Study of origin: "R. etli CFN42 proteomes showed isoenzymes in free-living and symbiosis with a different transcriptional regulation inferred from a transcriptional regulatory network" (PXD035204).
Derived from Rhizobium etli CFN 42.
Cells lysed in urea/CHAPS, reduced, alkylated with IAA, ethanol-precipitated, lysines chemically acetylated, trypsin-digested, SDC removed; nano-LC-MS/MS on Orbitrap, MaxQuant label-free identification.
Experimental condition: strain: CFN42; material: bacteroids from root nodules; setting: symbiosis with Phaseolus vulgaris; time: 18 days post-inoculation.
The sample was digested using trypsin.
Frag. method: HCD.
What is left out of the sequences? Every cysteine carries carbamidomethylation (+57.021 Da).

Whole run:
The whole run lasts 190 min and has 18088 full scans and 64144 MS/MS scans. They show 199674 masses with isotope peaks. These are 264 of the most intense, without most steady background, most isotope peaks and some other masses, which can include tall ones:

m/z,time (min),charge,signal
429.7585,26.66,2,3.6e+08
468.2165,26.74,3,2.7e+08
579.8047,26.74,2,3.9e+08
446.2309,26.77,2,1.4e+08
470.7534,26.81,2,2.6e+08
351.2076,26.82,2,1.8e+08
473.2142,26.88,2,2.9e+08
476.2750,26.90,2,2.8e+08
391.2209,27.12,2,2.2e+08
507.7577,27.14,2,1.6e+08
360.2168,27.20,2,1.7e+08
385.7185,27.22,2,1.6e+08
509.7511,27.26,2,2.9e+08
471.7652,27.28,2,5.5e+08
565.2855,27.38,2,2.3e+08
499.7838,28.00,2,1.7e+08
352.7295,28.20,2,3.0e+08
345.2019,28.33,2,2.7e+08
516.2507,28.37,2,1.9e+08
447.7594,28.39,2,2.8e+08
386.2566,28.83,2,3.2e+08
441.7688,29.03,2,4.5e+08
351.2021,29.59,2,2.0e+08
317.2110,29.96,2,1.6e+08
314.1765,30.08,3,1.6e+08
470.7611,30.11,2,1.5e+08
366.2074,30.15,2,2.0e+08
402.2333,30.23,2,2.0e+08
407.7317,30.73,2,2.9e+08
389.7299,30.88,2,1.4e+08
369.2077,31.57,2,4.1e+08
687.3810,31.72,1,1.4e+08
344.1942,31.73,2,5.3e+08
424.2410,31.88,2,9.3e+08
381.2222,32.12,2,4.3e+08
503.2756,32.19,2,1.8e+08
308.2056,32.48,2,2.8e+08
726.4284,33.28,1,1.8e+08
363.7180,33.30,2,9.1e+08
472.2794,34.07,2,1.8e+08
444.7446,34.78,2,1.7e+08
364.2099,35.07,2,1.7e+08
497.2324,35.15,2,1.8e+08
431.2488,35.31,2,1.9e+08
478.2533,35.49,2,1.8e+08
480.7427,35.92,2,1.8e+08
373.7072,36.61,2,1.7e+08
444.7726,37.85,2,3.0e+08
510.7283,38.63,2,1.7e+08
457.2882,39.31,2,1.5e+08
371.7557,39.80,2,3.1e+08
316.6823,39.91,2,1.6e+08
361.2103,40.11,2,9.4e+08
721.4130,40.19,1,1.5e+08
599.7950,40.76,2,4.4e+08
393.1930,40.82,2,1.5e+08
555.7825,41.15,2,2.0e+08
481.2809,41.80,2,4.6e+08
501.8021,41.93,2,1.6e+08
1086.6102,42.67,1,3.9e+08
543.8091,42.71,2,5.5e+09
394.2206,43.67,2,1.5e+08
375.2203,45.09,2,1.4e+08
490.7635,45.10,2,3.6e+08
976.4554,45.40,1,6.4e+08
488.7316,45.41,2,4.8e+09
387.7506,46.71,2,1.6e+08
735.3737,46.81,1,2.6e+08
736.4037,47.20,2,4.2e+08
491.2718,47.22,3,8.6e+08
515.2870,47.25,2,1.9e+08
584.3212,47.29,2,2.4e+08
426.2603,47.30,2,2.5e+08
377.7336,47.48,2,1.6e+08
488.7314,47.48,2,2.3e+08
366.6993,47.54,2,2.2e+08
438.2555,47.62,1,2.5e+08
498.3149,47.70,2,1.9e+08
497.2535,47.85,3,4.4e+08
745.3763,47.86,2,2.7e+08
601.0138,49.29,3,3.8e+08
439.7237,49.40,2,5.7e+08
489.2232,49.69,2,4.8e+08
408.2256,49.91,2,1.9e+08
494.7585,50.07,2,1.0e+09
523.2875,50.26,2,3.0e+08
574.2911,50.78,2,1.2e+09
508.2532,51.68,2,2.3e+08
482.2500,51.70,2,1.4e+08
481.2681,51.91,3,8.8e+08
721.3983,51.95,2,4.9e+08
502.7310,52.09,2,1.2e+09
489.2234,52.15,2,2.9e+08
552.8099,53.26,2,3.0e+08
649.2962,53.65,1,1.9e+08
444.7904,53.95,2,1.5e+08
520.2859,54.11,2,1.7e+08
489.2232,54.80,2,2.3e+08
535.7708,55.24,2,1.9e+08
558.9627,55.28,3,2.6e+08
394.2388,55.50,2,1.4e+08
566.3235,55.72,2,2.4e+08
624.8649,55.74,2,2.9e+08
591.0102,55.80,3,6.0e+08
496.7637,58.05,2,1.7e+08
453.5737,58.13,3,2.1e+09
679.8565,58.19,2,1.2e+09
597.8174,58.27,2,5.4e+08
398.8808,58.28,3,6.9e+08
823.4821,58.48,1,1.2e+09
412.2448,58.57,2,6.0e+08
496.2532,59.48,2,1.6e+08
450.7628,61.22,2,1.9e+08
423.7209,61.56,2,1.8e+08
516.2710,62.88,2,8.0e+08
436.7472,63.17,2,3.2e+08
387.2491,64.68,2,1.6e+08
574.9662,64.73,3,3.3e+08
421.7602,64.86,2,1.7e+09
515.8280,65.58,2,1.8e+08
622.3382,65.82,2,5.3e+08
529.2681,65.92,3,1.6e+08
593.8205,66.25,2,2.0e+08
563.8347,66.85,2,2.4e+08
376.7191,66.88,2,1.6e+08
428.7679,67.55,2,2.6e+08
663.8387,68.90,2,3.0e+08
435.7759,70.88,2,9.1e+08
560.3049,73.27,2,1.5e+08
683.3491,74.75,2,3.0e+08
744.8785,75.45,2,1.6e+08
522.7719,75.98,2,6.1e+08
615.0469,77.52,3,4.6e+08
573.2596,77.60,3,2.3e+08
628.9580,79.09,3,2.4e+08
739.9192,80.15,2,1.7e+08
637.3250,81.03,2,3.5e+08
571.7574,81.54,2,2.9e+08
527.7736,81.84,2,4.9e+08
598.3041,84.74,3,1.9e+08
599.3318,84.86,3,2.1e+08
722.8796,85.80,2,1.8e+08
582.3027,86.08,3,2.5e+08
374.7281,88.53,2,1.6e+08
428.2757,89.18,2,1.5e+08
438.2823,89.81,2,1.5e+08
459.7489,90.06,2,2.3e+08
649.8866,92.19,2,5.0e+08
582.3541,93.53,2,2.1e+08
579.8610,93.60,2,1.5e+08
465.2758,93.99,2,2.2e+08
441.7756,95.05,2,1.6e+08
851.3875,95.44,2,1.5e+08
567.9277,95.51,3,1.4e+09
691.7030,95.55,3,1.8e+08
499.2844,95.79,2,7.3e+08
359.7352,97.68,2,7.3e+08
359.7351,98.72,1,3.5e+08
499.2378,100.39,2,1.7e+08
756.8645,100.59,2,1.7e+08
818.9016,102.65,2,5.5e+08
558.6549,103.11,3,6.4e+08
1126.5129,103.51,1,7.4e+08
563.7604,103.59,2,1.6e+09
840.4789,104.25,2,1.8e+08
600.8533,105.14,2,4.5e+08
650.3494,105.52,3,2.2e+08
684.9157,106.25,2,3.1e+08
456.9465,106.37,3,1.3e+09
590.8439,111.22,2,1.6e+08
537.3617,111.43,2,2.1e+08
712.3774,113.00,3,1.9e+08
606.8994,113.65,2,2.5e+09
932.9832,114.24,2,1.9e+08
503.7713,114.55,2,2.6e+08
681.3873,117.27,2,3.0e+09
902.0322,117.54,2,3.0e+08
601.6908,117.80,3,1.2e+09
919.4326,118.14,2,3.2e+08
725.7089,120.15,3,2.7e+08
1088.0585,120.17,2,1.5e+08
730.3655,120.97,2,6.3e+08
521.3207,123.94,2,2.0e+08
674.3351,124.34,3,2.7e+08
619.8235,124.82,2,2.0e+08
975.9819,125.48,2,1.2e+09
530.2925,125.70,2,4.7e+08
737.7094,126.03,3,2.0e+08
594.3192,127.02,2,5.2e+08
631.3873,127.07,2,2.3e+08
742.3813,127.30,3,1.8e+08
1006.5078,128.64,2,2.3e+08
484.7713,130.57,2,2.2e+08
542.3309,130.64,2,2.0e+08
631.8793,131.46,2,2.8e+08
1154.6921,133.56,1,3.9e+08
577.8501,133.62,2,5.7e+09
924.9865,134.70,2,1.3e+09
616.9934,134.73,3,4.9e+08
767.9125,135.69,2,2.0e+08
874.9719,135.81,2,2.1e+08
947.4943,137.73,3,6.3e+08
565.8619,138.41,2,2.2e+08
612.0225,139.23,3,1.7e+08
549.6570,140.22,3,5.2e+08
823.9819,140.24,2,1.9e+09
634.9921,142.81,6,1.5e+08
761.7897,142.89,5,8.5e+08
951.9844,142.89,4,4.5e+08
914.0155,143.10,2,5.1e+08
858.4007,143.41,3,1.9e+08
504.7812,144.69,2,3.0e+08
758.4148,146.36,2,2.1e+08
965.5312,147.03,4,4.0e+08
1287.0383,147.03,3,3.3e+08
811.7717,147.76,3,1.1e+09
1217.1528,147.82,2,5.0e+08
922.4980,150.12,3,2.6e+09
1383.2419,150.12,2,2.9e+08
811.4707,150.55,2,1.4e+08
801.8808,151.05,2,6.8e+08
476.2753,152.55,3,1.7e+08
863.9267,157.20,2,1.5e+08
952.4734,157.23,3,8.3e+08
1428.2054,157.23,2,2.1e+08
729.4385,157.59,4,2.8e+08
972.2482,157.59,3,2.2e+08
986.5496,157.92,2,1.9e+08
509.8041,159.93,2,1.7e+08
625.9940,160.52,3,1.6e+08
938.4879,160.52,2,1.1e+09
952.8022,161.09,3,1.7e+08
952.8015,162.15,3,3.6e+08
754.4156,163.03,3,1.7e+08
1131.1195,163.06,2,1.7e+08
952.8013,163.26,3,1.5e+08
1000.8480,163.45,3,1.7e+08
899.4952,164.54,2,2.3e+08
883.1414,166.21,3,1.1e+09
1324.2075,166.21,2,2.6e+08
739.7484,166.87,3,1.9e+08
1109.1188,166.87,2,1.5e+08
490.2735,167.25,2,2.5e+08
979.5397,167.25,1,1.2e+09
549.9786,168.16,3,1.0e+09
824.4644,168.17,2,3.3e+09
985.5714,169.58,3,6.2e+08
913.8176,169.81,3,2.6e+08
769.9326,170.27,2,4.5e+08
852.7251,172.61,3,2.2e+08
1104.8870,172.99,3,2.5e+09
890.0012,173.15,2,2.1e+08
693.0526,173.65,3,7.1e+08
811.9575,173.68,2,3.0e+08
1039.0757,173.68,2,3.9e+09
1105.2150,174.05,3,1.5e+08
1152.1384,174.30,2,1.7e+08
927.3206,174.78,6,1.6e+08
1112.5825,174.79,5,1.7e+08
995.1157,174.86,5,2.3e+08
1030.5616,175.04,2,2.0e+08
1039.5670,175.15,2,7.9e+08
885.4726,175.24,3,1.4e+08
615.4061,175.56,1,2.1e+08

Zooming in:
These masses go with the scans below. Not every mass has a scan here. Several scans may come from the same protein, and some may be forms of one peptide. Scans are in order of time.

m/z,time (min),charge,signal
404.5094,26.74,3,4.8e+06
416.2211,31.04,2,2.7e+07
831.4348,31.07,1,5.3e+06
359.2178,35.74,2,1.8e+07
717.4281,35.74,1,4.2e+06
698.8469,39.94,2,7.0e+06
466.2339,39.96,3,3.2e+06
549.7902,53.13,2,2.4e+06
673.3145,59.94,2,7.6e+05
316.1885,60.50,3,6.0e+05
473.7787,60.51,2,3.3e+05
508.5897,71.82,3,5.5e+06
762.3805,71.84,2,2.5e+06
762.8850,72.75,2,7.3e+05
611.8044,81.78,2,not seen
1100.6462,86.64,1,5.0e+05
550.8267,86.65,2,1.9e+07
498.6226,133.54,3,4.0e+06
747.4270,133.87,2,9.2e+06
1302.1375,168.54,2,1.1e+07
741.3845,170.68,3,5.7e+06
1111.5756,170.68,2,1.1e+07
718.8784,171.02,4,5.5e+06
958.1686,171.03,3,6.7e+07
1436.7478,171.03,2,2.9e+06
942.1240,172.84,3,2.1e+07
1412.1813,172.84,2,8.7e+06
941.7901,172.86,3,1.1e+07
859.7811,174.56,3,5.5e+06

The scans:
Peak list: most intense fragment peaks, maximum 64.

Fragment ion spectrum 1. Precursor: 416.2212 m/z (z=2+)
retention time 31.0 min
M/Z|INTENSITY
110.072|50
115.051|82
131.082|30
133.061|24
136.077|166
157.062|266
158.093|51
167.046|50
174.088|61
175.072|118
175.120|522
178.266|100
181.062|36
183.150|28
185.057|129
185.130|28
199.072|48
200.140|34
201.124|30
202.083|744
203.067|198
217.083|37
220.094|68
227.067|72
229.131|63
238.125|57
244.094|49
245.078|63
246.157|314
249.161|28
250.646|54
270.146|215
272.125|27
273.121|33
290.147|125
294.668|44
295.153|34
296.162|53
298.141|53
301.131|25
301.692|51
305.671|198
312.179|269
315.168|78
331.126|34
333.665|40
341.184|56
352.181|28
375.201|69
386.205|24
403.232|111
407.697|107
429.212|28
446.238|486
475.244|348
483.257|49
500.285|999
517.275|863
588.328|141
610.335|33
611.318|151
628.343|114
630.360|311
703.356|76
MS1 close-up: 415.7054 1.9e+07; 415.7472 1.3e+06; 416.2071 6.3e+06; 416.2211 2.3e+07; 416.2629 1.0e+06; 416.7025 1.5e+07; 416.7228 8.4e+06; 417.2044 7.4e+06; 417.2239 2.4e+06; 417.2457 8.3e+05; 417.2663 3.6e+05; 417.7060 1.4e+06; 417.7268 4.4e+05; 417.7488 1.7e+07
Possible peptides: {"SNIAAEAR": "99%"}
From: Hypothetical conserved protein (RHE_CH00462, Q2KD03)
Annotated peaks: 158.093 -> y1-NH3 | 174.088 -> a2 | 175.120 -> y1 | 185.057 -> b2-NH3 | 185.130 -> int. IA | 202.083 -> b2 | 229.131 -> y2-NH3 | 246.157 -> y2 | 272.125 -> int. AAE | 298.141 -> b3-NH3 | 315.168 -> b3 | 375.201 -> y3 | 386.205 -> b4 | 429.212 -> y4-NH3 | 446.238 -> y4 | 517.275 -> y5 | 630.360 -> y6

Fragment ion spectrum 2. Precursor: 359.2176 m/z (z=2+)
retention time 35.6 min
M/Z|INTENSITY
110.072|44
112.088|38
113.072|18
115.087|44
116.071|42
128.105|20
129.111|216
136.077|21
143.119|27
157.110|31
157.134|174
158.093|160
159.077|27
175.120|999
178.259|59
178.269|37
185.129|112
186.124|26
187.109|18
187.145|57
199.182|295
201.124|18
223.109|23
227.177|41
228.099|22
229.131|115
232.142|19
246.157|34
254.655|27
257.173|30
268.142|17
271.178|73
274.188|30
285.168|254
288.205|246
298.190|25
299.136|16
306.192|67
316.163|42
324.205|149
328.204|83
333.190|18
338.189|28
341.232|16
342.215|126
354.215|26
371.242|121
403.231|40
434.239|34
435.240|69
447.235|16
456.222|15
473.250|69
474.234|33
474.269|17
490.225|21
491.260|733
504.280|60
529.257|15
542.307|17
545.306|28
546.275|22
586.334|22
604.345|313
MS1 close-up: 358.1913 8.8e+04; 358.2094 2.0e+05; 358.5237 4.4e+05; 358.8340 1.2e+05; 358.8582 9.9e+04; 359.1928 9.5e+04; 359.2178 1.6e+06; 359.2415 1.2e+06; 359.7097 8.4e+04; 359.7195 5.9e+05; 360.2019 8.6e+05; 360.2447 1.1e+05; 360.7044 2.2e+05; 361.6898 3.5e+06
Possible peptides: {"ILGTSAR": "98%"}
From: Hypothetical conserved protein (RHE_CH00462, Q2KD03)
Annotated peaks: 112.088 -> imm R-NH3 | 157.110 -> y1-H2O | 158.093 -> y1-NH3 | 159.077 -> int. GT | 175.120 -> y1 | 199.182 -> a2 | 227.177 -> b2 | 229.131 -> y2-NH3 | 246.157 -> y2 | 316.163 -> y3-NH3 | 333.190 -> y3 | 434.239 -> y4 | 473.250 -> y5-H2O | 474.234 -> y5-NH3 | 491.260 -> y5 | 586.334 -> y6-H2O | 604.345 -> y6

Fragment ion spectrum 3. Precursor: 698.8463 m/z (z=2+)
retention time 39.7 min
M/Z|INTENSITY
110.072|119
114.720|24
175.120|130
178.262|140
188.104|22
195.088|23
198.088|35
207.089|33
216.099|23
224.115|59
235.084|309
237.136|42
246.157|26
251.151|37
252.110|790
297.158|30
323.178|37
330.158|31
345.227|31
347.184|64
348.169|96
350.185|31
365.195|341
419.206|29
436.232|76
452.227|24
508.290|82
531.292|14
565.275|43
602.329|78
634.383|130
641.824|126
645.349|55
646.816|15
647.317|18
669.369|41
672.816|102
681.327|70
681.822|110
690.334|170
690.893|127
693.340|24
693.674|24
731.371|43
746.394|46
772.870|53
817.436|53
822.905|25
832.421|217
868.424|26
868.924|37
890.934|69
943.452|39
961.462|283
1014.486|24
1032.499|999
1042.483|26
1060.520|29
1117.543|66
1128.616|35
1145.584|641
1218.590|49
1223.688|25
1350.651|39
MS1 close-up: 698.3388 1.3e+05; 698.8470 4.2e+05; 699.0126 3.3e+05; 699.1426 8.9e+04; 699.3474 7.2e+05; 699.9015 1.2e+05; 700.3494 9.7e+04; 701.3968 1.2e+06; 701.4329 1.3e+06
Possible peptides: {"NHLAETEAQVER": "99%"}
From: Hypothetical conserved protein (RHE_CH00462, Q2KD03)
Annotated peaks: 110.072 -> imm H | 175.120 -> y1 | 224.115 -> a2 | 235.084 -> b2-NH3 | 251.151 -> int. HL | 252.110 -> b2 | 347.184 -> b3-H2O | 348.169 -> b3-NH3 | 365.195 -> b3 | 419.206 -> b4-NH3 | 436.232 -> b4 | 531.292 -> y4 | 565.275 -> b5 | 602.329 -> y5 | 641.824 -> y11^2 | 690.334 -> precursor-NH3^2 | 731.371 -> y6 | 832.421 -> y7 | 943.452 -> y8-H2O | 961.462 -> y8 | 1014.486 -> y9-H2O | 1032.499 -> y9 | 1145.584 -> y10

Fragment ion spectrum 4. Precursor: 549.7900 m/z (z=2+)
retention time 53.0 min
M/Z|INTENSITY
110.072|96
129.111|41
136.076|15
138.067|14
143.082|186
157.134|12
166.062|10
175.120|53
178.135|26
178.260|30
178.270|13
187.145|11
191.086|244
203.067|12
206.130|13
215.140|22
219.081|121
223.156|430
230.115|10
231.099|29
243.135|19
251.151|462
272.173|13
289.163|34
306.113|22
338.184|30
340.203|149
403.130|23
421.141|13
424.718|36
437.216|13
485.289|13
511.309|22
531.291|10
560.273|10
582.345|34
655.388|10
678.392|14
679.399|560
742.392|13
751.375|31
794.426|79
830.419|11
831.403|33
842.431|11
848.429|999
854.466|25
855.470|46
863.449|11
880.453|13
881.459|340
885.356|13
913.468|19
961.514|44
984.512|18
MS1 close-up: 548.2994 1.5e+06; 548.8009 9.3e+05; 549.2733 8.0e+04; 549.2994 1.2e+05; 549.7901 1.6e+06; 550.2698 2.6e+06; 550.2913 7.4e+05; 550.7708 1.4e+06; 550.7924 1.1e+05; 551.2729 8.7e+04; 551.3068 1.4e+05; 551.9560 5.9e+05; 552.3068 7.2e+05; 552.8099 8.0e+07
Possible peptides: {"HLPGYLENR": "99%"}
From: Glutathione-dependent peroxiredoxin (RHE_CH00968, Q2KBK7)
Annotated peaks: 110.072 -> imm H | 136.076 -> imm Y | 175.120 -> y1 | 215.140 -> int. LE-CO | 223.156 -> a2 | 243.135 -> int. LE | 251.151 -> b2 | 289.163 -> y2 | 424.718 -> y7^2 | 531.291 -> y4 | 560.273 -> int. PGYLE | 751.375 -> y6 | 830.419 -> y7-H2O | 831.403 -> y7-NH3 | 848.429 -> y7 | 961.514 -> y8

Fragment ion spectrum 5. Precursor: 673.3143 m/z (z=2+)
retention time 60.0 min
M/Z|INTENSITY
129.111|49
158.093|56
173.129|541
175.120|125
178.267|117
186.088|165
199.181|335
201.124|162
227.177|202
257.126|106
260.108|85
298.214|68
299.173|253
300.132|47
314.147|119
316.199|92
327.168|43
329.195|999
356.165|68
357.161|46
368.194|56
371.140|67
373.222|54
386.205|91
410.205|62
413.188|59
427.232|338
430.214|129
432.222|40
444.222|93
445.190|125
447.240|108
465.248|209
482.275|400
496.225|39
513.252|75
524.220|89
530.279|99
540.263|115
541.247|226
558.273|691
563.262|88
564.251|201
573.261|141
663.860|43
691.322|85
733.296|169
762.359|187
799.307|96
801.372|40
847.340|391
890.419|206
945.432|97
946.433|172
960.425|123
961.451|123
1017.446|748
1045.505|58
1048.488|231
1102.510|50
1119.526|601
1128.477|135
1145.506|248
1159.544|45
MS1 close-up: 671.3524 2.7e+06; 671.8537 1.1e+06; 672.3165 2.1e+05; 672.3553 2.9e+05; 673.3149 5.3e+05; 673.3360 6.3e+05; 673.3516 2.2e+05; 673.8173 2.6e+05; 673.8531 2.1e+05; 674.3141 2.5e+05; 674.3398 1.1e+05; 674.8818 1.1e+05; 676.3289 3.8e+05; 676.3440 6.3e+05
Possible peptides: {"SIQGLNCEDPGR": "99%"}
From: Hypothetical conserved protein (RHE_CH00462, Q2KD03)
Annotated peaks: 158.093 -> y1-NH3 | 173.129 -> a2 | 175.120 -> y1 | 201.124 -> b2 | 299.173 -> int. IQG | 329.195 -> y3 | 368.194 -> b4-H2O | 386.205 -> b4 | 444.222 -> y4 | 445.190 -> int. GLNC | 564.251 -> y10-H2O^2 | 573.261 -> y5 | 733.296 -> y6 | 847.340 -> y7 | 960.425 -> y8 | 1128.477 -> y10-NH3 | 1145.506 -> y10

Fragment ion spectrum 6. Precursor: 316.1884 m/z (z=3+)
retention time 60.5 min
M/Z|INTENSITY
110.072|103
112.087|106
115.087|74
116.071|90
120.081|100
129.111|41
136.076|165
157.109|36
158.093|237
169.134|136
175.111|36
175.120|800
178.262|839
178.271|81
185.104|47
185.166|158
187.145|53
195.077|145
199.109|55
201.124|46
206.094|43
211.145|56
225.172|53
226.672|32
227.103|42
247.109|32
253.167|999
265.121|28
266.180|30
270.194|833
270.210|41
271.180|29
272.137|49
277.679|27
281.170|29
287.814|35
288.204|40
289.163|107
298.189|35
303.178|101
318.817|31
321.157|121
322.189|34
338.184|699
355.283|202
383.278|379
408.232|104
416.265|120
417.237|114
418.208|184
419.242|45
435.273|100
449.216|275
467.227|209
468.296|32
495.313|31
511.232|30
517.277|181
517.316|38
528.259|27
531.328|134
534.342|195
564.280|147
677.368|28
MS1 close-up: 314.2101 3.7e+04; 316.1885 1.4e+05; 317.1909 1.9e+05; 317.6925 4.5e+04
Possible peptides: {"IRIPEYR": "99%"}
From: Hypothetical conserved protein (RHE_CH02803, Q2K6G4)
Annotated peaks: 112.087 -> imm R-NH3 | 136.076 -> imm Y | 157.109 -> y1-H2O | 158.093 -> y1-NH3 | 175.120 -> y1 | 199.109 -> int. PE-CO | 211.145 -> int. IP | 227.103 -> int. PE | 253.167 -> b2-NH3 | 270.194 -> b2 | 321.157 -> y2-NH3 | 338.184 -> y2 | 355.283 -> a3 | 383.278 -> b3 | 408.232 -> y6-H2O^2 | 417.237 -> y6^2 | 449.216 -> y3-H2O | 467.227 -> y3 | 564.280 -> y4 | 677.368 -> y5

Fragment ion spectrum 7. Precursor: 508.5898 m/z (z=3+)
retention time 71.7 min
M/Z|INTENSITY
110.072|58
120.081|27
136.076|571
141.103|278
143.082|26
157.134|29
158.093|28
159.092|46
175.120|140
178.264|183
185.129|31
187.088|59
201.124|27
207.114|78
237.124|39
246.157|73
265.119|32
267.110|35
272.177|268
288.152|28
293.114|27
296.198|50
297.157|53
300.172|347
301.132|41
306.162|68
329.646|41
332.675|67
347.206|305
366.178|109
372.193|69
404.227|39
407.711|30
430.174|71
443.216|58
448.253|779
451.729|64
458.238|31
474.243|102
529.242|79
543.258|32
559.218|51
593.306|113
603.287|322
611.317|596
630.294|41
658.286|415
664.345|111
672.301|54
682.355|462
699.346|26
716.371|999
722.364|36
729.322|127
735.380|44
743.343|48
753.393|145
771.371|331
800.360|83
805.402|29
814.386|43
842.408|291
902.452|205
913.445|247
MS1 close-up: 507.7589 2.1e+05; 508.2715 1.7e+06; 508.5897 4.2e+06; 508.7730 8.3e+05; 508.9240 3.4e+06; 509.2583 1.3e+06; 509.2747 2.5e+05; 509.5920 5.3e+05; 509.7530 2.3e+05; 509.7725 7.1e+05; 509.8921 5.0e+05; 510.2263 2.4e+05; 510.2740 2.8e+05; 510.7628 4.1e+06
Possible peptides: {"VEHYEIAAYTTAR": "99%"}
From: Hypothetical conserved protein (RHE_CH00462, Q2KD03)
Annotated peaks: 110.072 -> imm H | 136.076 -> imm Y | 143.082 -> int. AA | 157.134 -> int. IA-CO | 158.093 -> y1-NH3 | 175.120 -> y1 | 185.129 -> int. IA | 201.124 -> a2 | 237.124 -> int. YT-CO | 246.157 -> y2 | 265.119 -> int. YT | 267.110 -> int. EH | 293.114 -> int. YE | 297.157 -> y5-H2O^2 | 301.132 -> int. HY | 306.162 -> y5^2 | 329.646 -> b5^2 | 332.675 -> y6-H2O^2 | 347.206 -> y3 | 366.178 -> b3 | 430.174 -> int. EHY | 448.253 -> y4 | 529.242 -> b4 | 543.258 -> int. HYEI | 559.218 -> int. EHYE | 593.306 -> y5-H2O | 611.317 -> y5 | 630.294 -> a5 | 658.286 -> b5 | 664.345 -> y6-H2O | 682.355 -> y6 | 735.380 -> y7-H2O | 753.393 -> y7 | 771.371 -> b6 | 842.408 -> b7 | 913.445 -> b8
Likely co-fragmented peptide: IWLEQNGR, charge 2, m/z 508.27; its peaks: 300.172 -> b2 | 474.243 -> y4 | 603.287 -> y5 | 716.371 -> y6 | 902.452 -> y7

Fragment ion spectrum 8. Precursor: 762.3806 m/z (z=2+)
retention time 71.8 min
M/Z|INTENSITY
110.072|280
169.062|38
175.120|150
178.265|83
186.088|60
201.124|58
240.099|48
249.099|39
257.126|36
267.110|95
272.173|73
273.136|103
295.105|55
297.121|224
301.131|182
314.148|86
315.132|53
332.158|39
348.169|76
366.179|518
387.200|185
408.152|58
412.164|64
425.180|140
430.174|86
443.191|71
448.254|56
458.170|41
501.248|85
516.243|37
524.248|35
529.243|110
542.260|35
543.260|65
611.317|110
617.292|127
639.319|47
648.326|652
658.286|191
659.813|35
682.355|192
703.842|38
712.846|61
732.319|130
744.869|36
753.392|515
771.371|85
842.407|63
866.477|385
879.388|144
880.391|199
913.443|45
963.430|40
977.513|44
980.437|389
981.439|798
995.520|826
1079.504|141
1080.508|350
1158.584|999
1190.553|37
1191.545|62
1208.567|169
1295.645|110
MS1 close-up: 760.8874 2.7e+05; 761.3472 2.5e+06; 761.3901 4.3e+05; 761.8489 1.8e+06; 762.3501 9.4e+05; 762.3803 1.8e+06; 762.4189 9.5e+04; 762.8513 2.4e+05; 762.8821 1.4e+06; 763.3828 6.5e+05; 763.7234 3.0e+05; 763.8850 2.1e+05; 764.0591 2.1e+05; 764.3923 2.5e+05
Same neutral mass as scan 7, at another charge and at about the same time. The peaks in common include that scan's b6, b7, b8, y1, y4, y5, y6 and y7.
Possible peptides: {"VEHYEIAAYTTAR": "99%"}
From: Hypothetical conserved protein (RHE_CH00462, Q2KD03)
Annotated peaks: 110.072 -> imm H | 175.120 -> y1 | 201.124 -> a2 | 249.099 -> int. EH-H2O | 267.110 -> int. EH | 273.136 -> int. HY-CO | 301.131 -> int. HY | 348.169 -> b3-H2O | 366.179 -> b3 | 412.164 -> int. EHY-H2O | 430.174 -> int. EHY | 448.254 -> y4 | 501.248 -> a4 | 529.243 -> b4 | 543.260 -> int. HYEI | 611.317 -> y5 | 639.319 -> y11-H2O^2 | 648.326 -> y11^2 | 658.286 -> b5 | 682.355 -> y6 | 703.842 -> y12-H2O^2 | 712.846 -> y12^2 | 753.392 -> y7 | 771.371 -> b6 | 842.407 -> b7 | 866.477 -> y8 | 913.443 -> b8 | 977.513 -> y9-H2O | 995.520 -> y9 | 1158.584 -> y10 | 1295.645 -> y11
Likely co-fragmented peptide: EGQQVTFDTEPDR, charge 2, m/z 761.35; its peaks: 315.132 -> b3 | 387.200 -> y3 | 443.191 -> b4 | 516.243 -> y4 | 542.260 -> b5 | 617.292 -> y5 | 732.319 -> y6 | 879.388 -> y7 | 980.437 -> y8 | 1079.504 -> y9

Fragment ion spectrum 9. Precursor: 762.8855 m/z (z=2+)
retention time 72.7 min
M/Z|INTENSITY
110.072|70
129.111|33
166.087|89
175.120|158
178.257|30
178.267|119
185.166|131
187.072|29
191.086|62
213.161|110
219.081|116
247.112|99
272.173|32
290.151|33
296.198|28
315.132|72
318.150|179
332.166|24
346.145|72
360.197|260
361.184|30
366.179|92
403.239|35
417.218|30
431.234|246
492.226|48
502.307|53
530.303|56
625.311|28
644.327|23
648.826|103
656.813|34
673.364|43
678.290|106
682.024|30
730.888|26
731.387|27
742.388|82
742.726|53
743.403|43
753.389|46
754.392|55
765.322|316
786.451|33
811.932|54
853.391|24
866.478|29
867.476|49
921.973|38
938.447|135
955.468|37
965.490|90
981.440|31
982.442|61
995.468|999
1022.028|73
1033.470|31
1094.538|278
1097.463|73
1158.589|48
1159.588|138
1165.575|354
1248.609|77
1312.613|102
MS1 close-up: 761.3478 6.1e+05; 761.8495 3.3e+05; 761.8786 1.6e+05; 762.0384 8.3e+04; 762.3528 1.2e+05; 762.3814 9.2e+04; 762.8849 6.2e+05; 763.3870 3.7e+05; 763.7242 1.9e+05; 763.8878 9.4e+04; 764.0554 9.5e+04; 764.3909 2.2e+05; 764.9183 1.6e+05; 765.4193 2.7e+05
Possible peptides: {"VEHYEIAAYTTAR picked at isotope +1": "35%"}
From: Hypothetical conserved protein (RHE_CH00462, Q2KD03), if the peptide is right
Annotated peaks: 110.072 -> imm H | 175.120 -> y1 | 366.179 -> b3 | 753.389 -> y7 | 754.392 -> y7 13C | 866.478 -> y8 | 867.476 -> y8 13C | 1158.589 -> y10 | 1159.588 -> y10 13C

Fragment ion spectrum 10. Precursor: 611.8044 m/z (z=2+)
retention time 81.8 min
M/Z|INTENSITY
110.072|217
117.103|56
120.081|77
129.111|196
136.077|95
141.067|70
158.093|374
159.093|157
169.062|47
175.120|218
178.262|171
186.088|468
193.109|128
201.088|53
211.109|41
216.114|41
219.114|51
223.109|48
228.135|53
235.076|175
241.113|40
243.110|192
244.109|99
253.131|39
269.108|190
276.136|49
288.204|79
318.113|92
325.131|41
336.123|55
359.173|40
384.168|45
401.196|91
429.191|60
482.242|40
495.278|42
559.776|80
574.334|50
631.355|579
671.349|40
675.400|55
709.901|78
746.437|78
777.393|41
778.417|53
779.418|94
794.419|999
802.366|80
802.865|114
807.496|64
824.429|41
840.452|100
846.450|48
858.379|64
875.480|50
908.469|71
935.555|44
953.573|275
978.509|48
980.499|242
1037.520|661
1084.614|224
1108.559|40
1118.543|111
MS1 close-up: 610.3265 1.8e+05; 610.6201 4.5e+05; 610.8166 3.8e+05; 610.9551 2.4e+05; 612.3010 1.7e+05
Possible peptides: {"NAGWYGNTALR": "99%"}
From: Hypothetical conserved protein (RHE_CH02803, Q2K6G4)
Annotated peaks: 136.077 -> imm Y | 158.093 -> a2 | 159.093 -> imm W | 169.062 -> b2-NH3 | 175.120 -> y1 | 186.088 -> b2 | 216.114 -> int. GW-CO | 243.110 -> b3 | 244.109 -> int. GW | 288.204 -> y2 | 401.196 -> a4 | 429.191 -> b4 | 482.242 -> y8-NH3^2 | 574.334 -> y5 | 631.355 -> y6 | 777.393 -> y7-NH3 | 794.419 -> y7 | 980.499 -> y8 | 1037.520 -> y9 | 1108.559 -> y10

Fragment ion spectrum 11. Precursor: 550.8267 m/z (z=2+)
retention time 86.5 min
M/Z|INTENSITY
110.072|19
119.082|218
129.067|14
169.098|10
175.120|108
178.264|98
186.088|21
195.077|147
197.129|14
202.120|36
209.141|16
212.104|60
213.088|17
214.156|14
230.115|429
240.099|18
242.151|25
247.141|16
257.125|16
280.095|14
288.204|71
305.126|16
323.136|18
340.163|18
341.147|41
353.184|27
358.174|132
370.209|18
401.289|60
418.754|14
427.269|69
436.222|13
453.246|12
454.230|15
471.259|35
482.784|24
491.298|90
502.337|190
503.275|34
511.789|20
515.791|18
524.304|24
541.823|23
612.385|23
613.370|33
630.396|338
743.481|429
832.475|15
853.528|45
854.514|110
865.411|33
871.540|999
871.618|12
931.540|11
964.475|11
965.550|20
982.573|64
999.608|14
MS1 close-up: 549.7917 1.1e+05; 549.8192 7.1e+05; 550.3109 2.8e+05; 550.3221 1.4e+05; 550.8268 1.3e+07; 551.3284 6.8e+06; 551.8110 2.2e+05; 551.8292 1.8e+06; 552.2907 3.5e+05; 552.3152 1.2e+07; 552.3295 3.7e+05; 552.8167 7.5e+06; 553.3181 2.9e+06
Possible peptides: {"TQQLQTLLR": "99%"}
From: Hypothetical conserved protein (RHE_CH00462, Q2KD03)
Annotated peaks: 175.120 -> y1 | 202.120 -> a2 | 212.104 -> b2-H2O | 213.088 -> b2-NH3 | 214.156 -> int. QL-CO | 230.115 -> b2 | 242.151 -> int. QL | 257.125 -> int. QQ | 288.204 -> y2 | 340.163 -> b3-H2O | 341.147 -> b3-NH3 | 358.174 -> b3 | 370.209 -> int. QQL | 401.289 -> y3 | 427.269 -> y7-H2O^2 | 453.246 -> b4-H2O | 454.230 -> b4-NH3 | 471.259 -> b4 | 491.298 -> y8-H2O^2 | 502.337 -> y4 | 541.823 -> precursor-H2O^2 | 612.385 -> y5-H2O | 613.370 -> y5-NH3 | 630.396 -> y5 | 743.481 -> y6 | 853.528 -> y7-H2O | 854.514 -> y7-NH3 | 871.540 -> y7 | 982.573 -> y8-NH3 | 999.608 -> y8

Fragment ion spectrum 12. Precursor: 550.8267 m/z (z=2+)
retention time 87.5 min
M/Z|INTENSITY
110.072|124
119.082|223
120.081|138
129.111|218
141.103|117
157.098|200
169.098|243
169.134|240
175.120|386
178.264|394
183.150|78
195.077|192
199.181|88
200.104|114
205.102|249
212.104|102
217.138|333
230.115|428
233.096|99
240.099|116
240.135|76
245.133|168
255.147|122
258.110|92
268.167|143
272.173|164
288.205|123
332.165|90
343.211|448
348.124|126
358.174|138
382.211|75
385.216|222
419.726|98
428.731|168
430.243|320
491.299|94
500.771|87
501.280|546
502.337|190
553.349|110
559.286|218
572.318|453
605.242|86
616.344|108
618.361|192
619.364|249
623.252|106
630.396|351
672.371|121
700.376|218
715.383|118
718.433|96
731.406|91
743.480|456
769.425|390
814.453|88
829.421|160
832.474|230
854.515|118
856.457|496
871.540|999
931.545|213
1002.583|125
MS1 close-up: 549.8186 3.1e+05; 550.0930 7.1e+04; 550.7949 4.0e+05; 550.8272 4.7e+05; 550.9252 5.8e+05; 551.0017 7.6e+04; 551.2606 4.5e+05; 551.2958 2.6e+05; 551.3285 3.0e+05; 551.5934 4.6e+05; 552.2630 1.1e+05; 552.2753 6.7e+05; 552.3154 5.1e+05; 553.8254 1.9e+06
Same precursor as scan 11. The peaks in common include scan 11's b2, b3, y1, y2, y4, y5, y6 and y7.
Possible peptides: {"TQQLQTLLR": "99%"}
From: Hypothetical conserved protein (RHE_CH00462, Q2KD03)
Annotated peaks: 175.120 -> y1 | 212.104 -> b2-H2O | 230.115 -> b2 | 288.205 -> y2 | 358.174 -> b3 | 491.299 -> y8-H2O^2 | 502.337 -> y4 | 630.396 -> y5 | 743.480 -> y6 | 854.515 -> y7-NH3 | 871.540 -> y7

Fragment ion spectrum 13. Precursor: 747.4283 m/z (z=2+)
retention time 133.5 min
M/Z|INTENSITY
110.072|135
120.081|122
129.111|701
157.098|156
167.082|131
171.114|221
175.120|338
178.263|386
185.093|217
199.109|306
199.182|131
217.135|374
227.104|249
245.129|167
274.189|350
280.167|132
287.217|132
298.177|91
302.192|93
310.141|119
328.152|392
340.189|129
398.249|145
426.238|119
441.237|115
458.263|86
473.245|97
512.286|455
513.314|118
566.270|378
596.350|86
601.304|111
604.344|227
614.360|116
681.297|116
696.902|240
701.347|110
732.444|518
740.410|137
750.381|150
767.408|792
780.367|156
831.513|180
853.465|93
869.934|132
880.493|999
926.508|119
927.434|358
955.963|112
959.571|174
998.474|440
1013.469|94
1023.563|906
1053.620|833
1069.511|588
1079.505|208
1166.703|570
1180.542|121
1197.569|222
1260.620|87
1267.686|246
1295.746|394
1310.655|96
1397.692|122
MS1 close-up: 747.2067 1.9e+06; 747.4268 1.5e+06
Possible peptides: {"LLPFPSVTLHDVR": "99%"}
From: Hypothetical conserved protein (RHE_CH02803, Q2K6G4)
Annotated peaks: 110.072 -> imm H | 120.081 -> imm F | 175.120 -> y1 | 199.182 -> a2 | 274.189 -> y2 | 512.286 -> y9^2 | 740.410 -> y6 | 926.508 -> y8 | 1023.563 -> y9 | 1267.686 -> y11

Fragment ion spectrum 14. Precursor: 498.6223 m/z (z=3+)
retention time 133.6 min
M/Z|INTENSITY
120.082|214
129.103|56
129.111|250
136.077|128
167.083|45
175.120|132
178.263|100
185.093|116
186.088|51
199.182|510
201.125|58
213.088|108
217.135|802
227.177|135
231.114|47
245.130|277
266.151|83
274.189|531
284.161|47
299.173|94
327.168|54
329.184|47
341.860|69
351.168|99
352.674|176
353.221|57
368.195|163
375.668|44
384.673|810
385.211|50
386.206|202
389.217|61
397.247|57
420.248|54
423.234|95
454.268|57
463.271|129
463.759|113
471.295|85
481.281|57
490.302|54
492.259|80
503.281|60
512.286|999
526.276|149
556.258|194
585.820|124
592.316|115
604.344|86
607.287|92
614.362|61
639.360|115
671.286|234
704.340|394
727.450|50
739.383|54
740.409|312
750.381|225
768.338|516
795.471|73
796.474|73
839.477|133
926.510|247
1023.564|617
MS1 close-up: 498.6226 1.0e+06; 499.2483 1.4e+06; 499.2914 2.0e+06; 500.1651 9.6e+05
The same neutral mass as scan 13, in a different charge state and at about the same time. Recurring here: that scan's y1, y2, y6, y8, y9 and y9^2.
Possible peptides: {"LLPFPSVTLHDVR": "99%"}
From: Hypothetical conserved protein (RHE_CH02803, Q2K6G4)
Annotated peaks: 120.082 -> imm F | 167.083 -> int. PS-H2O | 175.120 -> y1 | 185.093 -> int. PS | 199.182 -> a2 | 201.125 -> int. VT | 217.135 -> int. PF-CO | 227.177 -> b2 | 245.130 -> int. PF | 266.151 -> int. PSV-H2O | 274.189 -> y2 | 284.161 -> int. PSV | 385.211 -> int. PSVT | 389.217 -> y3 | 423.234 -> y11^3 | 463.759 -> y8^2 | 471.295 -> b4 | 503.281 -> y9-H2O^2 | 512.286 -> y9^2 | 526.276 -> y4 | 585.820 -> y10^2 | 639.360 -> y5 | 740.409 -> y6 | 839.477 -> y7 | 926.510 -> y8 | 1023.564 -> y9

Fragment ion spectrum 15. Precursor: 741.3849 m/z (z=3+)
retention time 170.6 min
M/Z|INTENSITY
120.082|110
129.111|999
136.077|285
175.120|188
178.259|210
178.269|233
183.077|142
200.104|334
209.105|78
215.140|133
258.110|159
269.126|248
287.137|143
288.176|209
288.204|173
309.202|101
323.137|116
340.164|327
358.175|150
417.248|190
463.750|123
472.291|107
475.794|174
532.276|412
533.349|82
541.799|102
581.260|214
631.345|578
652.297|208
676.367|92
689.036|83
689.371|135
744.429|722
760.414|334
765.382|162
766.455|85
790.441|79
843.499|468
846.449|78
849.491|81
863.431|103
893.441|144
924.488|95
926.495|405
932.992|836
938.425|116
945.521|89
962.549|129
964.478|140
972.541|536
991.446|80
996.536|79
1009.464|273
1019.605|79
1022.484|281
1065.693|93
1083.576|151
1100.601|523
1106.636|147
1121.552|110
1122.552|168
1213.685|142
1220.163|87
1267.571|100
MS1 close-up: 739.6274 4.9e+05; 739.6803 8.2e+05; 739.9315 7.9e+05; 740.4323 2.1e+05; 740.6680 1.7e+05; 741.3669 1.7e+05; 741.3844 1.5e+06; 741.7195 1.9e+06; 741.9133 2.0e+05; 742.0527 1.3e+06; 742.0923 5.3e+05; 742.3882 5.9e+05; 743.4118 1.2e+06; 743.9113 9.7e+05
Possible peptides: {"AQSAPPEGAEAIQEVLVDELR": "99%"}
From: Hypothetical conserved protein (RHE_CH00462, Q2KD03)
Annotated peaks: 175.120 -> y1 | 183.077 -> b2-NH3 | 200.104 -> b2 | 258.110 -> int. QE | 269.126 -> b3-H2O | 287.137 -> b3 | 288.204 -> y2 | 340.164 -> b4-H2O | 358.175 -> b4 | 417.248 -> y3 | 532.276 -> y4 | 541.799 -> y9-H2O^2 | 581.260 -> int. PPEGAE | 631.345 -> y5 | 744.429 -> y6 | 843.499 -> y7 | 932.992 -> y17^2 | 938.425 -> b10 | 972.541 -> y8 | 991.446 -> b11-H2O | 1009.464 -> b11 | 1083.576 -> y9-NH3 | 1100.601 -> y9 | 1122.552 -> b12 | 1213.685 -> y10

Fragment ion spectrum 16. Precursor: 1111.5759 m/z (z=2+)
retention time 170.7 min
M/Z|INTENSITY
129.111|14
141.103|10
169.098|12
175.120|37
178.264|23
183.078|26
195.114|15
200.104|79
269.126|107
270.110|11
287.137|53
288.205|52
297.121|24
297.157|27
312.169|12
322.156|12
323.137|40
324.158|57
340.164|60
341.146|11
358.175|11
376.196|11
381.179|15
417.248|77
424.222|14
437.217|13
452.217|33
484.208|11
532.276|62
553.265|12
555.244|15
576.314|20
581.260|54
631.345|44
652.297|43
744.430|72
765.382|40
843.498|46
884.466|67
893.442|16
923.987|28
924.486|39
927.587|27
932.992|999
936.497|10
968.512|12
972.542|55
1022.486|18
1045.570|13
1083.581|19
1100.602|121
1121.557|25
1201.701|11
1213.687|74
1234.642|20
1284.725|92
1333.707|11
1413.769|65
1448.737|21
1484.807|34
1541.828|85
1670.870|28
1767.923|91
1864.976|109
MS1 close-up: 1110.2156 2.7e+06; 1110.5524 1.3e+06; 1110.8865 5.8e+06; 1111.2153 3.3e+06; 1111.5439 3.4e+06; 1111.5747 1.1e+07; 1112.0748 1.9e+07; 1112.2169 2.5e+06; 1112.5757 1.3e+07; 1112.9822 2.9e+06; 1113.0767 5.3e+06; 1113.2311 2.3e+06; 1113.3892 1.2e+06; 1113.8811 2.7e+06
The same neutral mass as scan 15, at another charge and at about the same time. The peaks in common include scan 15's y4, y5, y6, y7, y8, y9, y10 and y17^2.
Possible peptides: {"AQSAPPEGAEAIQEVLVDELR": "99%"}
From: Hypothetical conserved protein (RHE_CH00462, Q2KD03)
Annotated peaks: 141.103 -> int. AP-CO | 169.098 -> int. AP | 175.120 -> y1 | 183.078 -> b2-NH3 | 195.114 -> int. PP | 200.104 -> b2 | 269.126 -> b3-H2O | 270.110 -> b3-NH3 | 287.137 -> b3 | 288.205 -> y2 | 324.158 -> int. PPE | 340.164 -> b4-H2O | 341.146 -> b4-NH3 | 358.175 -> b4 | 381.179 -> int. PPEG | 417.248 -> y3 | 437.217 -> b5-H2O | 452.217 -> int. PPEGA | 484.208 -> int. PEGAE | 532.276 -> y4 | 555.244 -> int. PEGAEA | 581.260 -> int. PPEGAE | 631.345 -> y5 | 744.430 -> y6 | 843.498 -> y7 | 884.466 -> y16^2 | 923.987 -> y17-H2O^2 | 924.486 -> y17-NH3^2 | 932.992 -> y17^2 | 968.512 -> y18^2 | 972.542 -> y8 | 1083.581 -> y9-NH3 | 1100.602 -> y9 | 1213.687 -> y10 | 1284.725 -> y11 | 1413.769 -> y12 | 1484.807 -> y13 | 1541.828 -> y14 | 1670.870 -> y15 | 1767.923 -> y16 | 1864.976 -> y17

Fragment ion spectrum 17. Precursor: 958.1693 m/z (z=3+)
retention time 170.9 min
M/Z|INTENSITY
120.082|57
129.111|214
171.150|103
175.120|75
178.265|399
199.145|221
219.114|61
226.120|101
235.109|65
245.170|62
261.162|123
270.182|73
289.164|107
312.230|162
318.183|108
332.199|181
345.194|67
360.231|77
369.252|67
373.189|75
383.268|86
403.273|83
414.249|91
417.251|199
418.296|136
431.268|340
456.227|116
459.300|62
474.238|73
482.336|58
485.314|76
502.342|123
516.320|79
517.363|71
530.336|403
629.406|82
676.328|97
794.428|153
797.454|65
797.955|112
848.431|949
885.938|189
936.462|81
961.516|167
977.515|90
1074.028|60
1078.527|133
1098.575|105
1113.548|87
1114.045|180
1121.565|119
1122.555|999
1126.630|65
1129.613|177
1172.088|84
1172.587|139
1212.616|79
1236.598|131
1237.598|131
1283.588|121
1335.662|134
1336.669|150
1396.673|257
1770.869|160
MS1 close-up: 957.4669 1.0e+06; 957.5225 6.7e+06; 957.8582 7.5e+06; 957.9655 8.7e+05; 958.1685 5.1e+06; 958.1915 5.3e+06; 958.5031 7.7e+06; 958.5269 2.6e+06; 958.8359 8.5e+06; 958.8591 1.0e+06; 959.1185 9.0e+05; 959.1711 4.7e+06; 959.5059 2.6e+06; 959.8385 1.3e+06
Relative to scan 4, this peptide measures about 1773.92 Da heavier. Shared peaks include that scan's y1, y2, y7 and y8.
Possible peptides: {"VVLFAVPGAFTPTCSLNHLPGYLENR": "99%"}
From: Glutathione-dependent peroxiredoxin (RHE_CH00968, Q2KBK7)
Annotated peaks: 120.082 -> imm F | 171.150 -> a2 | 175.120 -> y1 | 199.145 -> b2 | 219.114 -> int. FA | 226.120 -> int. PGA | 261.162 -> int. LF | 289.164 -> y2 | 312.230 -> b3 | 318.183 -> int. FAV | 332.199 -> int. LFA | 360.231 -> int. VLF | 373.189 -> int. PGAF | 431.268 -> int. VLFA | 459.300 -> b4 | 474.238 -> int. PGAFT | 502.342 -> a5 | 530.336 -> b5 | 629.406 -> b6 | 848.431 -> y7 | 885.938 -> y15^2 | 936.462 -> y16^2 | 961.516 -> y8 | 1074.028 -> y19^2 | 1098.575 -> y9 | 1113.548 -> y20-H2O^2 | 1114.045 -> y20-NH3^2 | 1122.555 -> y20^2 | 1172.088 -> y21^2 | 1172.587 -> y21^2 13C | 1212.616 -> y10 | 1770.869 -> y15

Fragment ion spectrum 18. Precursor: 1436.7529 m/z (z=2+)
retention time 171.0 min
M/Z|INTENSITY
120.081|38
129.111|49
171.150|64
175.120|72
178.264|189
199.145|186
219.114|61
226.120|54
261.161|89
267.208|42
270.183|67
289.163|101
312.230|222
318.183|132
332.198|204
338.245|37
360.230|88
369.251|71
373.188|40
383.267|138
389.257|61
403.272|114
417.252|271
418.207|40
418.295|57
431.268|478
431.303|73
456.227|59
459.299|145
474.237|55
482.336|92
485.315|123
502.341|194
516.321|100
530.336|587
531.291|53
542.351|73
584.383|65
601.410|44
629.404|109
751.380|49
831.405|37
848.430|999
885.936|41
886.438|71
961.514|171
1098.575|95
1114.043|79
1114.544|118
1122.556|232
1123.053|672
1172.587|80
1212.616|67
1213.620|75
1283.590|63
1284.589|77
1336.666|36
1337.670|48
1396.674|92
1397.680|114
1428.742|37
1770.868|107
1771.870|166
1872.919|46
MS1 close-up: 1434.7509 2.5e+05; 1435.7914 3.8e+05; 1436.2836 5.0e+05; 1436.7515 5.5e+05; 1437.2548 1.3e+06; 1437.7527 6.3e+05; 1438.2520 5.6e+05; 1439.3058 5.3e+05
Same neutral mass as scan 17, in a different charge state and at about the same time. Shared peaks include that scan's y2, y7, y8, y9, y10, y15, y15^2 and y20^2.
Possible peptides: {"VVLFAVPGAFTPTCSLNHLPGYLENR": "99%"}
From: Glutathione-dependent peroxiredoxin (RHE_CH00968, Q2KBK7)
Annotated peaks: 120.081 -> imm F | 171.150 -> a2 | 175.120 -> y1 | 199.145 -> b2 | 219.114 -> int. FA | 226.120 -> int. PGA | 261.161 -> int. LF | 289.163 -> y2 | 312.230 -> b3 | 318.183 -> int. FAV | 332.198 -> int. LFA | 360.230 -> int. VLF | 373.188 -> int. PGAF | 418.207 -> y3 | 431.268 -> int. VLFA | 431.303 -> a4 | 459.299 -> b4 | 474.237 -> int. PGAFT | 502.341 -> a5 | 530.336 -> b5 | 531.291 -> y4 | 601.410 -> a6 | 629.404 -> b6 | 751.380 -> y6 | 831.405 -> y7-NH3 | 848.430 -> y7 | 885.936 -> y15^2 | 886.438 -> y15^2 13C | 961.514 -> y8 | 1098.575 -> y9 | 1114.043 -> y20-NH3^2 | 1114.544 -> y20-NH3^2 13C | 1122.556 -> y20^2 | 1212.616 -> y10 | 1213.620 -> y10 13C | 1770.868 -> y15 | 1771.870 -> y15 13C

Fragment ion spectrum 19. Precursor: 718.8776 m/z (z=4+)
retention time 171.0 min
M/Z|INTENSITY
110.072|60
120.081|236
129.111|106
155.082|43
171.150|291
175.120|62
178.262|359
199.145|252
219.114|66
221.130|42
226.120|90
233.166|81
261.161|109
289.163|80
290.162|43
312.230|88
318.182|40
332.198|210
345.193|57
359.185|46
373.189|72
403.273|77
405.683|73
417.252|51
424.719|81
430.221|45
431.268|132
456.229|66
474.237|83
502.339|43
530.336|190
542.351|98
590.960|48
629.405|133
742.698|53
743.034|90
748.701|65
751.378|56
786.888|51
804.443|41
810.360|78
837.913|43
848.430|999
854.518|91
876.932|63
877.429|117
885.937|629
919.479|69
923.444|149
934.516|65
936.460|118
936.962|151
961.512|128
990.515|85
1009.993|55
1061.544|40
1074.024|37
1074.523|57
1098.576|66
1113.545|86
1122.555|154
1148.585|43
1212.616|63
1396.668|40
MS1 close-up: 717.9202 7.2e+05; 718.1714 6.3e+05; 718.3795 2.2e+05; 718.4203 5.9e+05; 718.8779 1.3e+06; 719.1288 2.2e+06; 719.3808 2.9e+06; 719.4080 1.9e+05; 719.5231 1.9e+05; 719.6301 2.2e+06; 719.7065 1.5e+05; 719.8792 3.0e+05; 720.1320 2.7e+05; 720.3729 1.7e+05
The same neutral mass as scan 17, in a different charge state and at about the same time. Shared peaks include scan 17's y7, y8, y9, y10, y15^2, y16^2, y19^2 and y20^2.
Possible peptides: {"VVLFAVPGAFTPTCSLNHLPGYLENR": "99%"}
From: Glutathione-dependent peroxiredoxin (RHE_CH00968, Q2KBK7)
Annotated peaks: 110.072 -> imm H | 120.081 -> imm F | 155.082 -> int. PG | 171.150 -> a2 | 175.120 -> y1 | 199.145 -> b2 | 219.114 -> int. FA | 226.120 -> int. PGA | 233.166 -> int. LF-CO | 261.161 -> int. LF | 289.163 -> y2 | 312.230 -> b3 | 318.182 -> int. FAV | 332.198 -> int. LFA | 373.189 -> int. PGAF | 424.719 -> y7^2 | 431.268 -> int. VLFA | 474.237 -> int. PGAFT | 502.339 -> a5 | 530.336 -> b5 | 590.960 -> y15^3 | 629.405 -> b6 | 748.701 -> y20^3 | 751.378 -> y6 | 786.888 -> y13^2 | 848.430 -> y7 | 854.518 -> b9 | 876.932 -> y15-H2O^2 | 877.429 -> y15-NH3^2 | 885.937 -> y15^2 | 936.460 -> y16^2 | 936.962 -> y16^2 13C | 961.512 -> y8 | 1009.993 -> y17^2 | 1074.024 -> y19^2 | 1074.523 -> y19^2 13C | 1098.576 -> y9 | 1113.545 -> y20-H2O^2 | 1122.555 -> y20^2 | 1212.616 -> y10

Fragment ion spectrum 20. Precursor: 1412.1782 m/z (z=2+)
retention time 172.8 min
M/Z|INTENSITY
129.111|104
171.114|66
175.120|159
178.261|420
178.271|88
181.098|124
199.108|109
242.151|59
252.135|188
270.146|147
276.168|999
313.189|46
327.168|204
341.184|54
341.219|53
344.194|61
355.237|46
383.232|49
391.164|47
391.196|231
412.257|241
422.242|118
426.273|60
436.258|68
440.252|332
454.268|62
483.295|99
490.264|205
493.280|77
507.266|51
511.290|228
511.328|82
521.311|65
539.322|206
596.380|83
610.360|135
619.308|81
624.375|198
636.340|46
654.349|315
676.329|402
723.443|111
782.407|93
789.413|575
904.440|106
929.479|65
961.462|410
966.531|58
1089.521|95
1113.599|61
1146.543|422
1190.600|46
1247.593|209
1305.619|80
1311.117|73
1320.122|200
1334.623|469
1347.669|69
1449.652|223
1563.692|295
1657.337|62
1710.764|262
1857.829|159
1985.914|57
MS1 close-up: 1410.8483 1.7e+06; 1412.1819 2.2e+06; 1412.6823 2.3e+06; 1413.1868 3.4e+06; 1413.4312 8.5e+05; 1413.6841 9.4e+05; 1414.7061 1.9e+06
Possible peptides: {"IAPTAGLVDQFFNDSTGQGDLGEVDTR": "99%"}
From: Hypothetical conserved protein (RHE_CH00462, Q2KD03)
Annotated peaks: 171.114 -> int. GL | 175.120 -> y1 | 181.098 -> int. PT-H2O | 199.108 -> int. PT | 242.151 -> int. AGL | 252.135 -> int. APT-H2O | 270.146 -> int. APT | 276.168 -> y2 | 327.168 -> int. PTAG | 341.184 -> int. APTA | 341.219 -> int. AGLV | 355.237 -> a4 | 383.232 -> b4 | 391.164 -> int. DQF | 391.196 -> y3 | 426.273 -> a5 | 436.258 -> b5-H2O | 440.252 -> int. PTAGL | 454.268 -> b5 | 483.295 -> a6 | 490.264 -> y4 | 493.280 -> b6-H2O | 511.290 -> b6 | 539.322 -> int. PTAGLV | 596.380 -> a7 | 619.308 -> y5 | 624.375 -> b7 | 676.329 -> y6 | 723.443 -> b8 | 789.413 -> y7 | 904.440 -> y8 | 961.462 -> y9 | 966.531 -> b10 | 1089.521 -> y10 | 1113.599 -> b11 | 1146.543 -> y11 | 1247.593 -> y12 | 1311.117 -> y25-H2O^2 | 1320.122 -> y25^2 | 1334.623 -> y13 | 1449.652 -> y14 | 1563.692 -> y15 | 1710.764 -> y16 | 1857.829 -> y17

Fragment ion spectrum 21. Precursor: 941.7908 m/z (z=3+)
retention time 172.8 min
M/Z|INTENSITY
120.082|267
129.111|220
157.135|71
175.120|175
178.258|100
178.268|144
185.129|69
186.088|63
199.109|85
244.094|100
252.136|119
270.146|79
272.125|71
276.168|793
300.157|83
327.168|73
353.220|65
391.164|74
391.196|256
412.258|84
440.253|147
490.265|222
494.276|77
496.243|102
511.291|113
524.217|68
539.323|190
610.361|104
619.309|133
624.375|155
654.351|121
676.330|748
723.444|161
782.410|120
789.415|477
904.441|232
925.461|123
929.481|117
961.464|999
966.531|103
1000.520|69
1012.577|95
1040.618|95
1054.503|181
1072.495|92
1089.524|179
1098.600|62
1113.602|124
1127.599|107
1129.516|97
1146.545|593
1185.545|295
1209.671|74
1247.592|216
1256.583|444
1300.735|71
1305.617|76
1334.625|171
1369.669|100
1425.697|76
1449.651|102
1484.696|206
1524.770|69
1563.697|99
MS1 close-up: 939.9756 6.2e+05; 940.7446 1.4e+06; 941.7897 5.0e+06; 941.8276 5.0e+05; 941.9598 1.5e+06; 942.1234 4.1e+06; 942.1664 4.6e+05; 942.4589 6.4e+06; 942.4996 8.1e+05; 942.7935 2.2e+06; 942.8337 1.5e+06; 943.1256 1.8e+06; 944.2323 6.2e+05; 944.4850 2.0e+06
Same neutral mass as scan 20, in a different charge state and at about the same time. Shared peaks include scan 20's y8, y9, y10, y11, y12, y13, y14 and y15.
Possible peptides: {"IAPTAGLVDQFFNDSTGQGDLGEVDTR": "99%"}
From: Hypothetical conserved protein (RHE_CH00462, Q2KD03)
Annotated peaks: 120.082 -> imm F | 157.135 -> a2 | 175.120 -> y1 | 185.129 -> b2 | 186.088 -> int. GQ | 199.109 -> int. PT | 244.094 -> int. DQ | 252.136 -> int. APT-H2O | 270.146 -> int. APT | 276.168 -> y2 | 327.168 -> int. PTAG | 391.164 -> int. DQF | 391.196 -> y3 | 440.253 -> int. PTAGL | 490.265 -> y4 | 511.291 -> b6 | 524.217 -> int. FFND | 539.323 -> int. PTAGLV | 619.309 -> y5 | 624.375 -> b7 | 676.330 -> y6 | 723.444 -> b8 | 789.415 -> y7 | 904.441 -> y8 | 961.464 -> y9 | 966.531 -> b10 | 1072.495 -> y10-NH3 | 1089.524 -> y10 | 1113.602 -> b11 | 1129.516 -> y11-NH3 | 1146.545 -> y11 | 1185.545 -> y22^2 | 1247.592 -> y12 | 1334.625 -> y13 | 1449.651 -> y14 | 1563.697 -> y15
Likely co-fragmented peptide: ELGVDIAMECTGIFTAR, charge 2, m/z 941.96; its peaks: 300.157 -> b3 | 494.276 -> y4 | 925.461 -> y8 | 1054.503 -> y9 | 1256.583 -> y11 | 1369.669 -> y12 | 1484.696 -> y13

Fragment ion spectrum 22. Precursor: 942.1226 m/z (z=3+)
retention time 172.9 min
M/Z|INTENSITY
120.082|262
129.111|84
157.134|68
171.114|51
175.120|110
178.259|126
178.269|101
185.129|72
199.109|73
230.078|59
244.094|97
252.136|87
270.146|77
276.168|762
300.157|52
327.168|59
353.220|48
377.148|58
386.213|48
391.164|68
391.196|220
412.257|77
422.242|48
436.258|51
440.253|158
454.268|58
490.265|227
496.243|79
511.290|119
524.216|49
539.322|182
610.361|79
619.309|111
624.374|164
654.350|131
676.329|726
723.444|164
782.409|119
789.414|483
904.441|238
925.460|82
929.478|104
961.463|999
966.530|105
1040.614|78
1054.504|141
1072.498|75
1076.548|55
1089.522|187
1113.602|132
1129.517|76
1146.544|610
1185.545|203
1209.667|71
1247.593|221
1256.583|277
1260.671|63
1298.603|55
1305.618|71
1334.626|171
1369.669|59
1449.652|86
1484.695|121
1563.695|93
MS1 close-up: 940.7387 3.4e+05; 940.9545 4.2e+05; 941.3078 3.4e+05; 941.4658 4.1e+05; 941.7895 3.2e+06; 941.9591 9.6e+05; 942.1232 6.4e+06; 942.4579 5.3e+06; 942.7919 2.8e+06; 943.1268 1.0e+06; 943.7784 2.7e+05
Possible peptides: {"IAPTAGLVDQFFNDSTGQGDLGEVDTR picked at isotope +1": "99%"}
From: Hypothetical conserved protein (RHE_CH00462, Q2KD03)
Annotated peaks: 120.082 -> imm F | 157.134 -> a2 | 171.114 -> int. GL | 175.120 -> y1 | 185.129 -> b2 | 199.109 -> int. PT | 230.078 -> int. ND | 244.094 -> int. DQ | 252.136 -> int. APT-H2O | 270.146 -> int. APT | 276.168 -> y2 | 300.157 -> int. LGE | 327.168 -> int. PTAG | 377.148 -> int. FND | 391.164 -> int. DQF | 391.196 -> y3 | 436.258 -> b5-H2O | 440.253 -> int. PTAGL | 454.268 -> b5 | 490.265 -> y4 | 511.290 -> b6 | 524.216 -> int. FFND | 539.322 -> int. PTAGLV | 619.309 -> y5 | 624.374 -> b7 | 676.329 -> y6 | 723.444 -> b8 | 789.414 -> y7 | 904.441 -> y8 | 961.463 -> y9 | 966.530 -> b10 | 1072.498 -> y10-NH3 | 1089.522 -> y10 | 1113.602 -> b11 | 1129.517 -> y11-NH3 | 1146.544 -> y11 | 1185.545 -> y22^2 | 1247.593 -> y12 | 1260.671 -> b12 | 1334.626 -> y13 | 1449.652 -> y14 | 1563.695 -> y15

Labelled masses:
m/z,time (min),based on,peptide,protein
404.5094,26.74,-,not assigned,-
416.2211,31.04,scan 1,SNIAAEAR,Hypothetical conserved protein (Q2KD03)
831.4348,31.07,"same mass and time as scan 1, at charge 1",SNIAAEAR,Hypothetical conserved protein (Q2KD03)
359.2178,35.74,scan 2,ILGTSAR,Hypothetical conserved protein (Q2KD03)
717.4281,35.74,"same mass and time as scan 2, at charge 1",ILGTSAR,Hypothetical conserved protein (Q2KD03)
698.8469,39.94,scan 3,NHLAETEAQVER,Hypothetical conserved protein (Q2KD03)
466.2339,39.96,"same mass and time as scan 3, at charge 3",NHLAETEAQVER,Hypothetical conserved protein (Q2KD03)
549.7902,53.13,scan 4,HLPGYLENR,Glutathione-dependent peroxiredoxin (Q2KBK7)
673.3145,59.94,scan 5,SIQGLNCEDPGR,Hypothetical conserved protein (Q2KD03)
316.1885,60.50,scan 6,IRIPEYR,Hypothetical conserved protein (Q2K6G4)
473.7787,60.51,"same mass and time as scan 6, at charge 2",IRIPEYR,Hypothetical conserved protein (Q2K6G4)
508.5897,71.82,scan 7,VEHYEIAAYTTAR,Hypothetical conserved protein (Q2KD03)
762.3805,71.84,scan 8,VEHYEIAAYTTAR,Hypothetical conserved protein (Q2KD03)
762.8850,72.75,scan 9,VEHYEIAAYTTAR picked at isotope +1 (only a guess),"Hypothetical conserved protein (Q2KD03), if the peptide is right"
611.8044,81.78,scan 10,NAGWYGNTALR,Hypothetical conserved protein (Q2K6G4)
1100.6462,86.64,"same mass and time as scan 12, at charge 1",TQQLQTLLR,Hypothetical conserved protein (Q2KD03)
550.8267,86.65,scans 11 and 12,TQQLQTLLR,Hypothetical conserved protein (Q2KD03)
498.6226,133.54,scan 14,LLPFPSVTLHDVR,Hypothetical conserved protein (Q2K6G4)
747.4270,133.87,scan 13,LLPFPSVTLHDVR,Hypothetical conserved protein (Q2K6G4)
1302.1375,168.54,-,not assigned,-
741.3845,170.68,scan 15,AQSAPPEGAEAIQEVLVDELR,Hypothetical conserved protein (Q2KD03)
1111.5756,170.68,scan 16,AQSAPPEGAEAIQEVLVDELR,Hypothetical conserved protein (Q2KD03)
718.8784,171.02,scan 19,VVLFAVPGAFTPTCSLNHLPGYLENR,Glutathione-dependent peroxiredoxin (Q2KBK7)
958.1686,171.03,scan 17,VVLFAVPGAFTPTCSLNHLPGYLENR,Glutathione-dependent peroxiredoxin (Q2KBK7)
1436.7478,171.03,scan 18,VVLFAVPGAFTPTCSLNHLPGYLENR,Glutathione-dependent peroxiredoxin (Q2KBK7)
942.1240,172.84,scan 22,IAPTAGLVDQFFNDSTGQGDLGEVDTR picked at isotope +1,Hypothetical conserved protein (Q2KD03)
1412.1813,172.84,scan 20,IAPTAGLVDQFFNDSTGQGDLGEVDTR,Hypothetical conserved protein (Q2KD03)
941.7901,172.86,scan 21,IAPTAGLVDQFFNDSTGQGDLGEVDTR,Hypothetical conserved protein (Q2KD03)
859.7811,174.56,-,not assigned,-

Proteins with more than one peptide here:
- Scans 1, 2, 3, 5, 7, 8, 11, 12, 15, 16, 20, 21 and 22: 8 peptides of Hypothetical conserved protein (RHE_CH00462, Q2KD03). These scans cover residues 43-54, 131-138, 190-216, 248-268, 290-310, 317-323 and 363-375 of its 425 residues. Scan 9 may belong here too.
- Scans 4, 17, 18 and 19: 2 peptides of Glutathione-dependent peroxiredoxin (RHE_CH00968, Q2KBK7). These scans cover residues 36-61 of its 161 residues.
- Scans 6, 10, 13 and 14: 3 peptides of Hypothetical conserved protein (RHE_CH02803, Q2K6G4). These scans cover residues 58-70, 273-279 and 620-630 of its 1236 residues.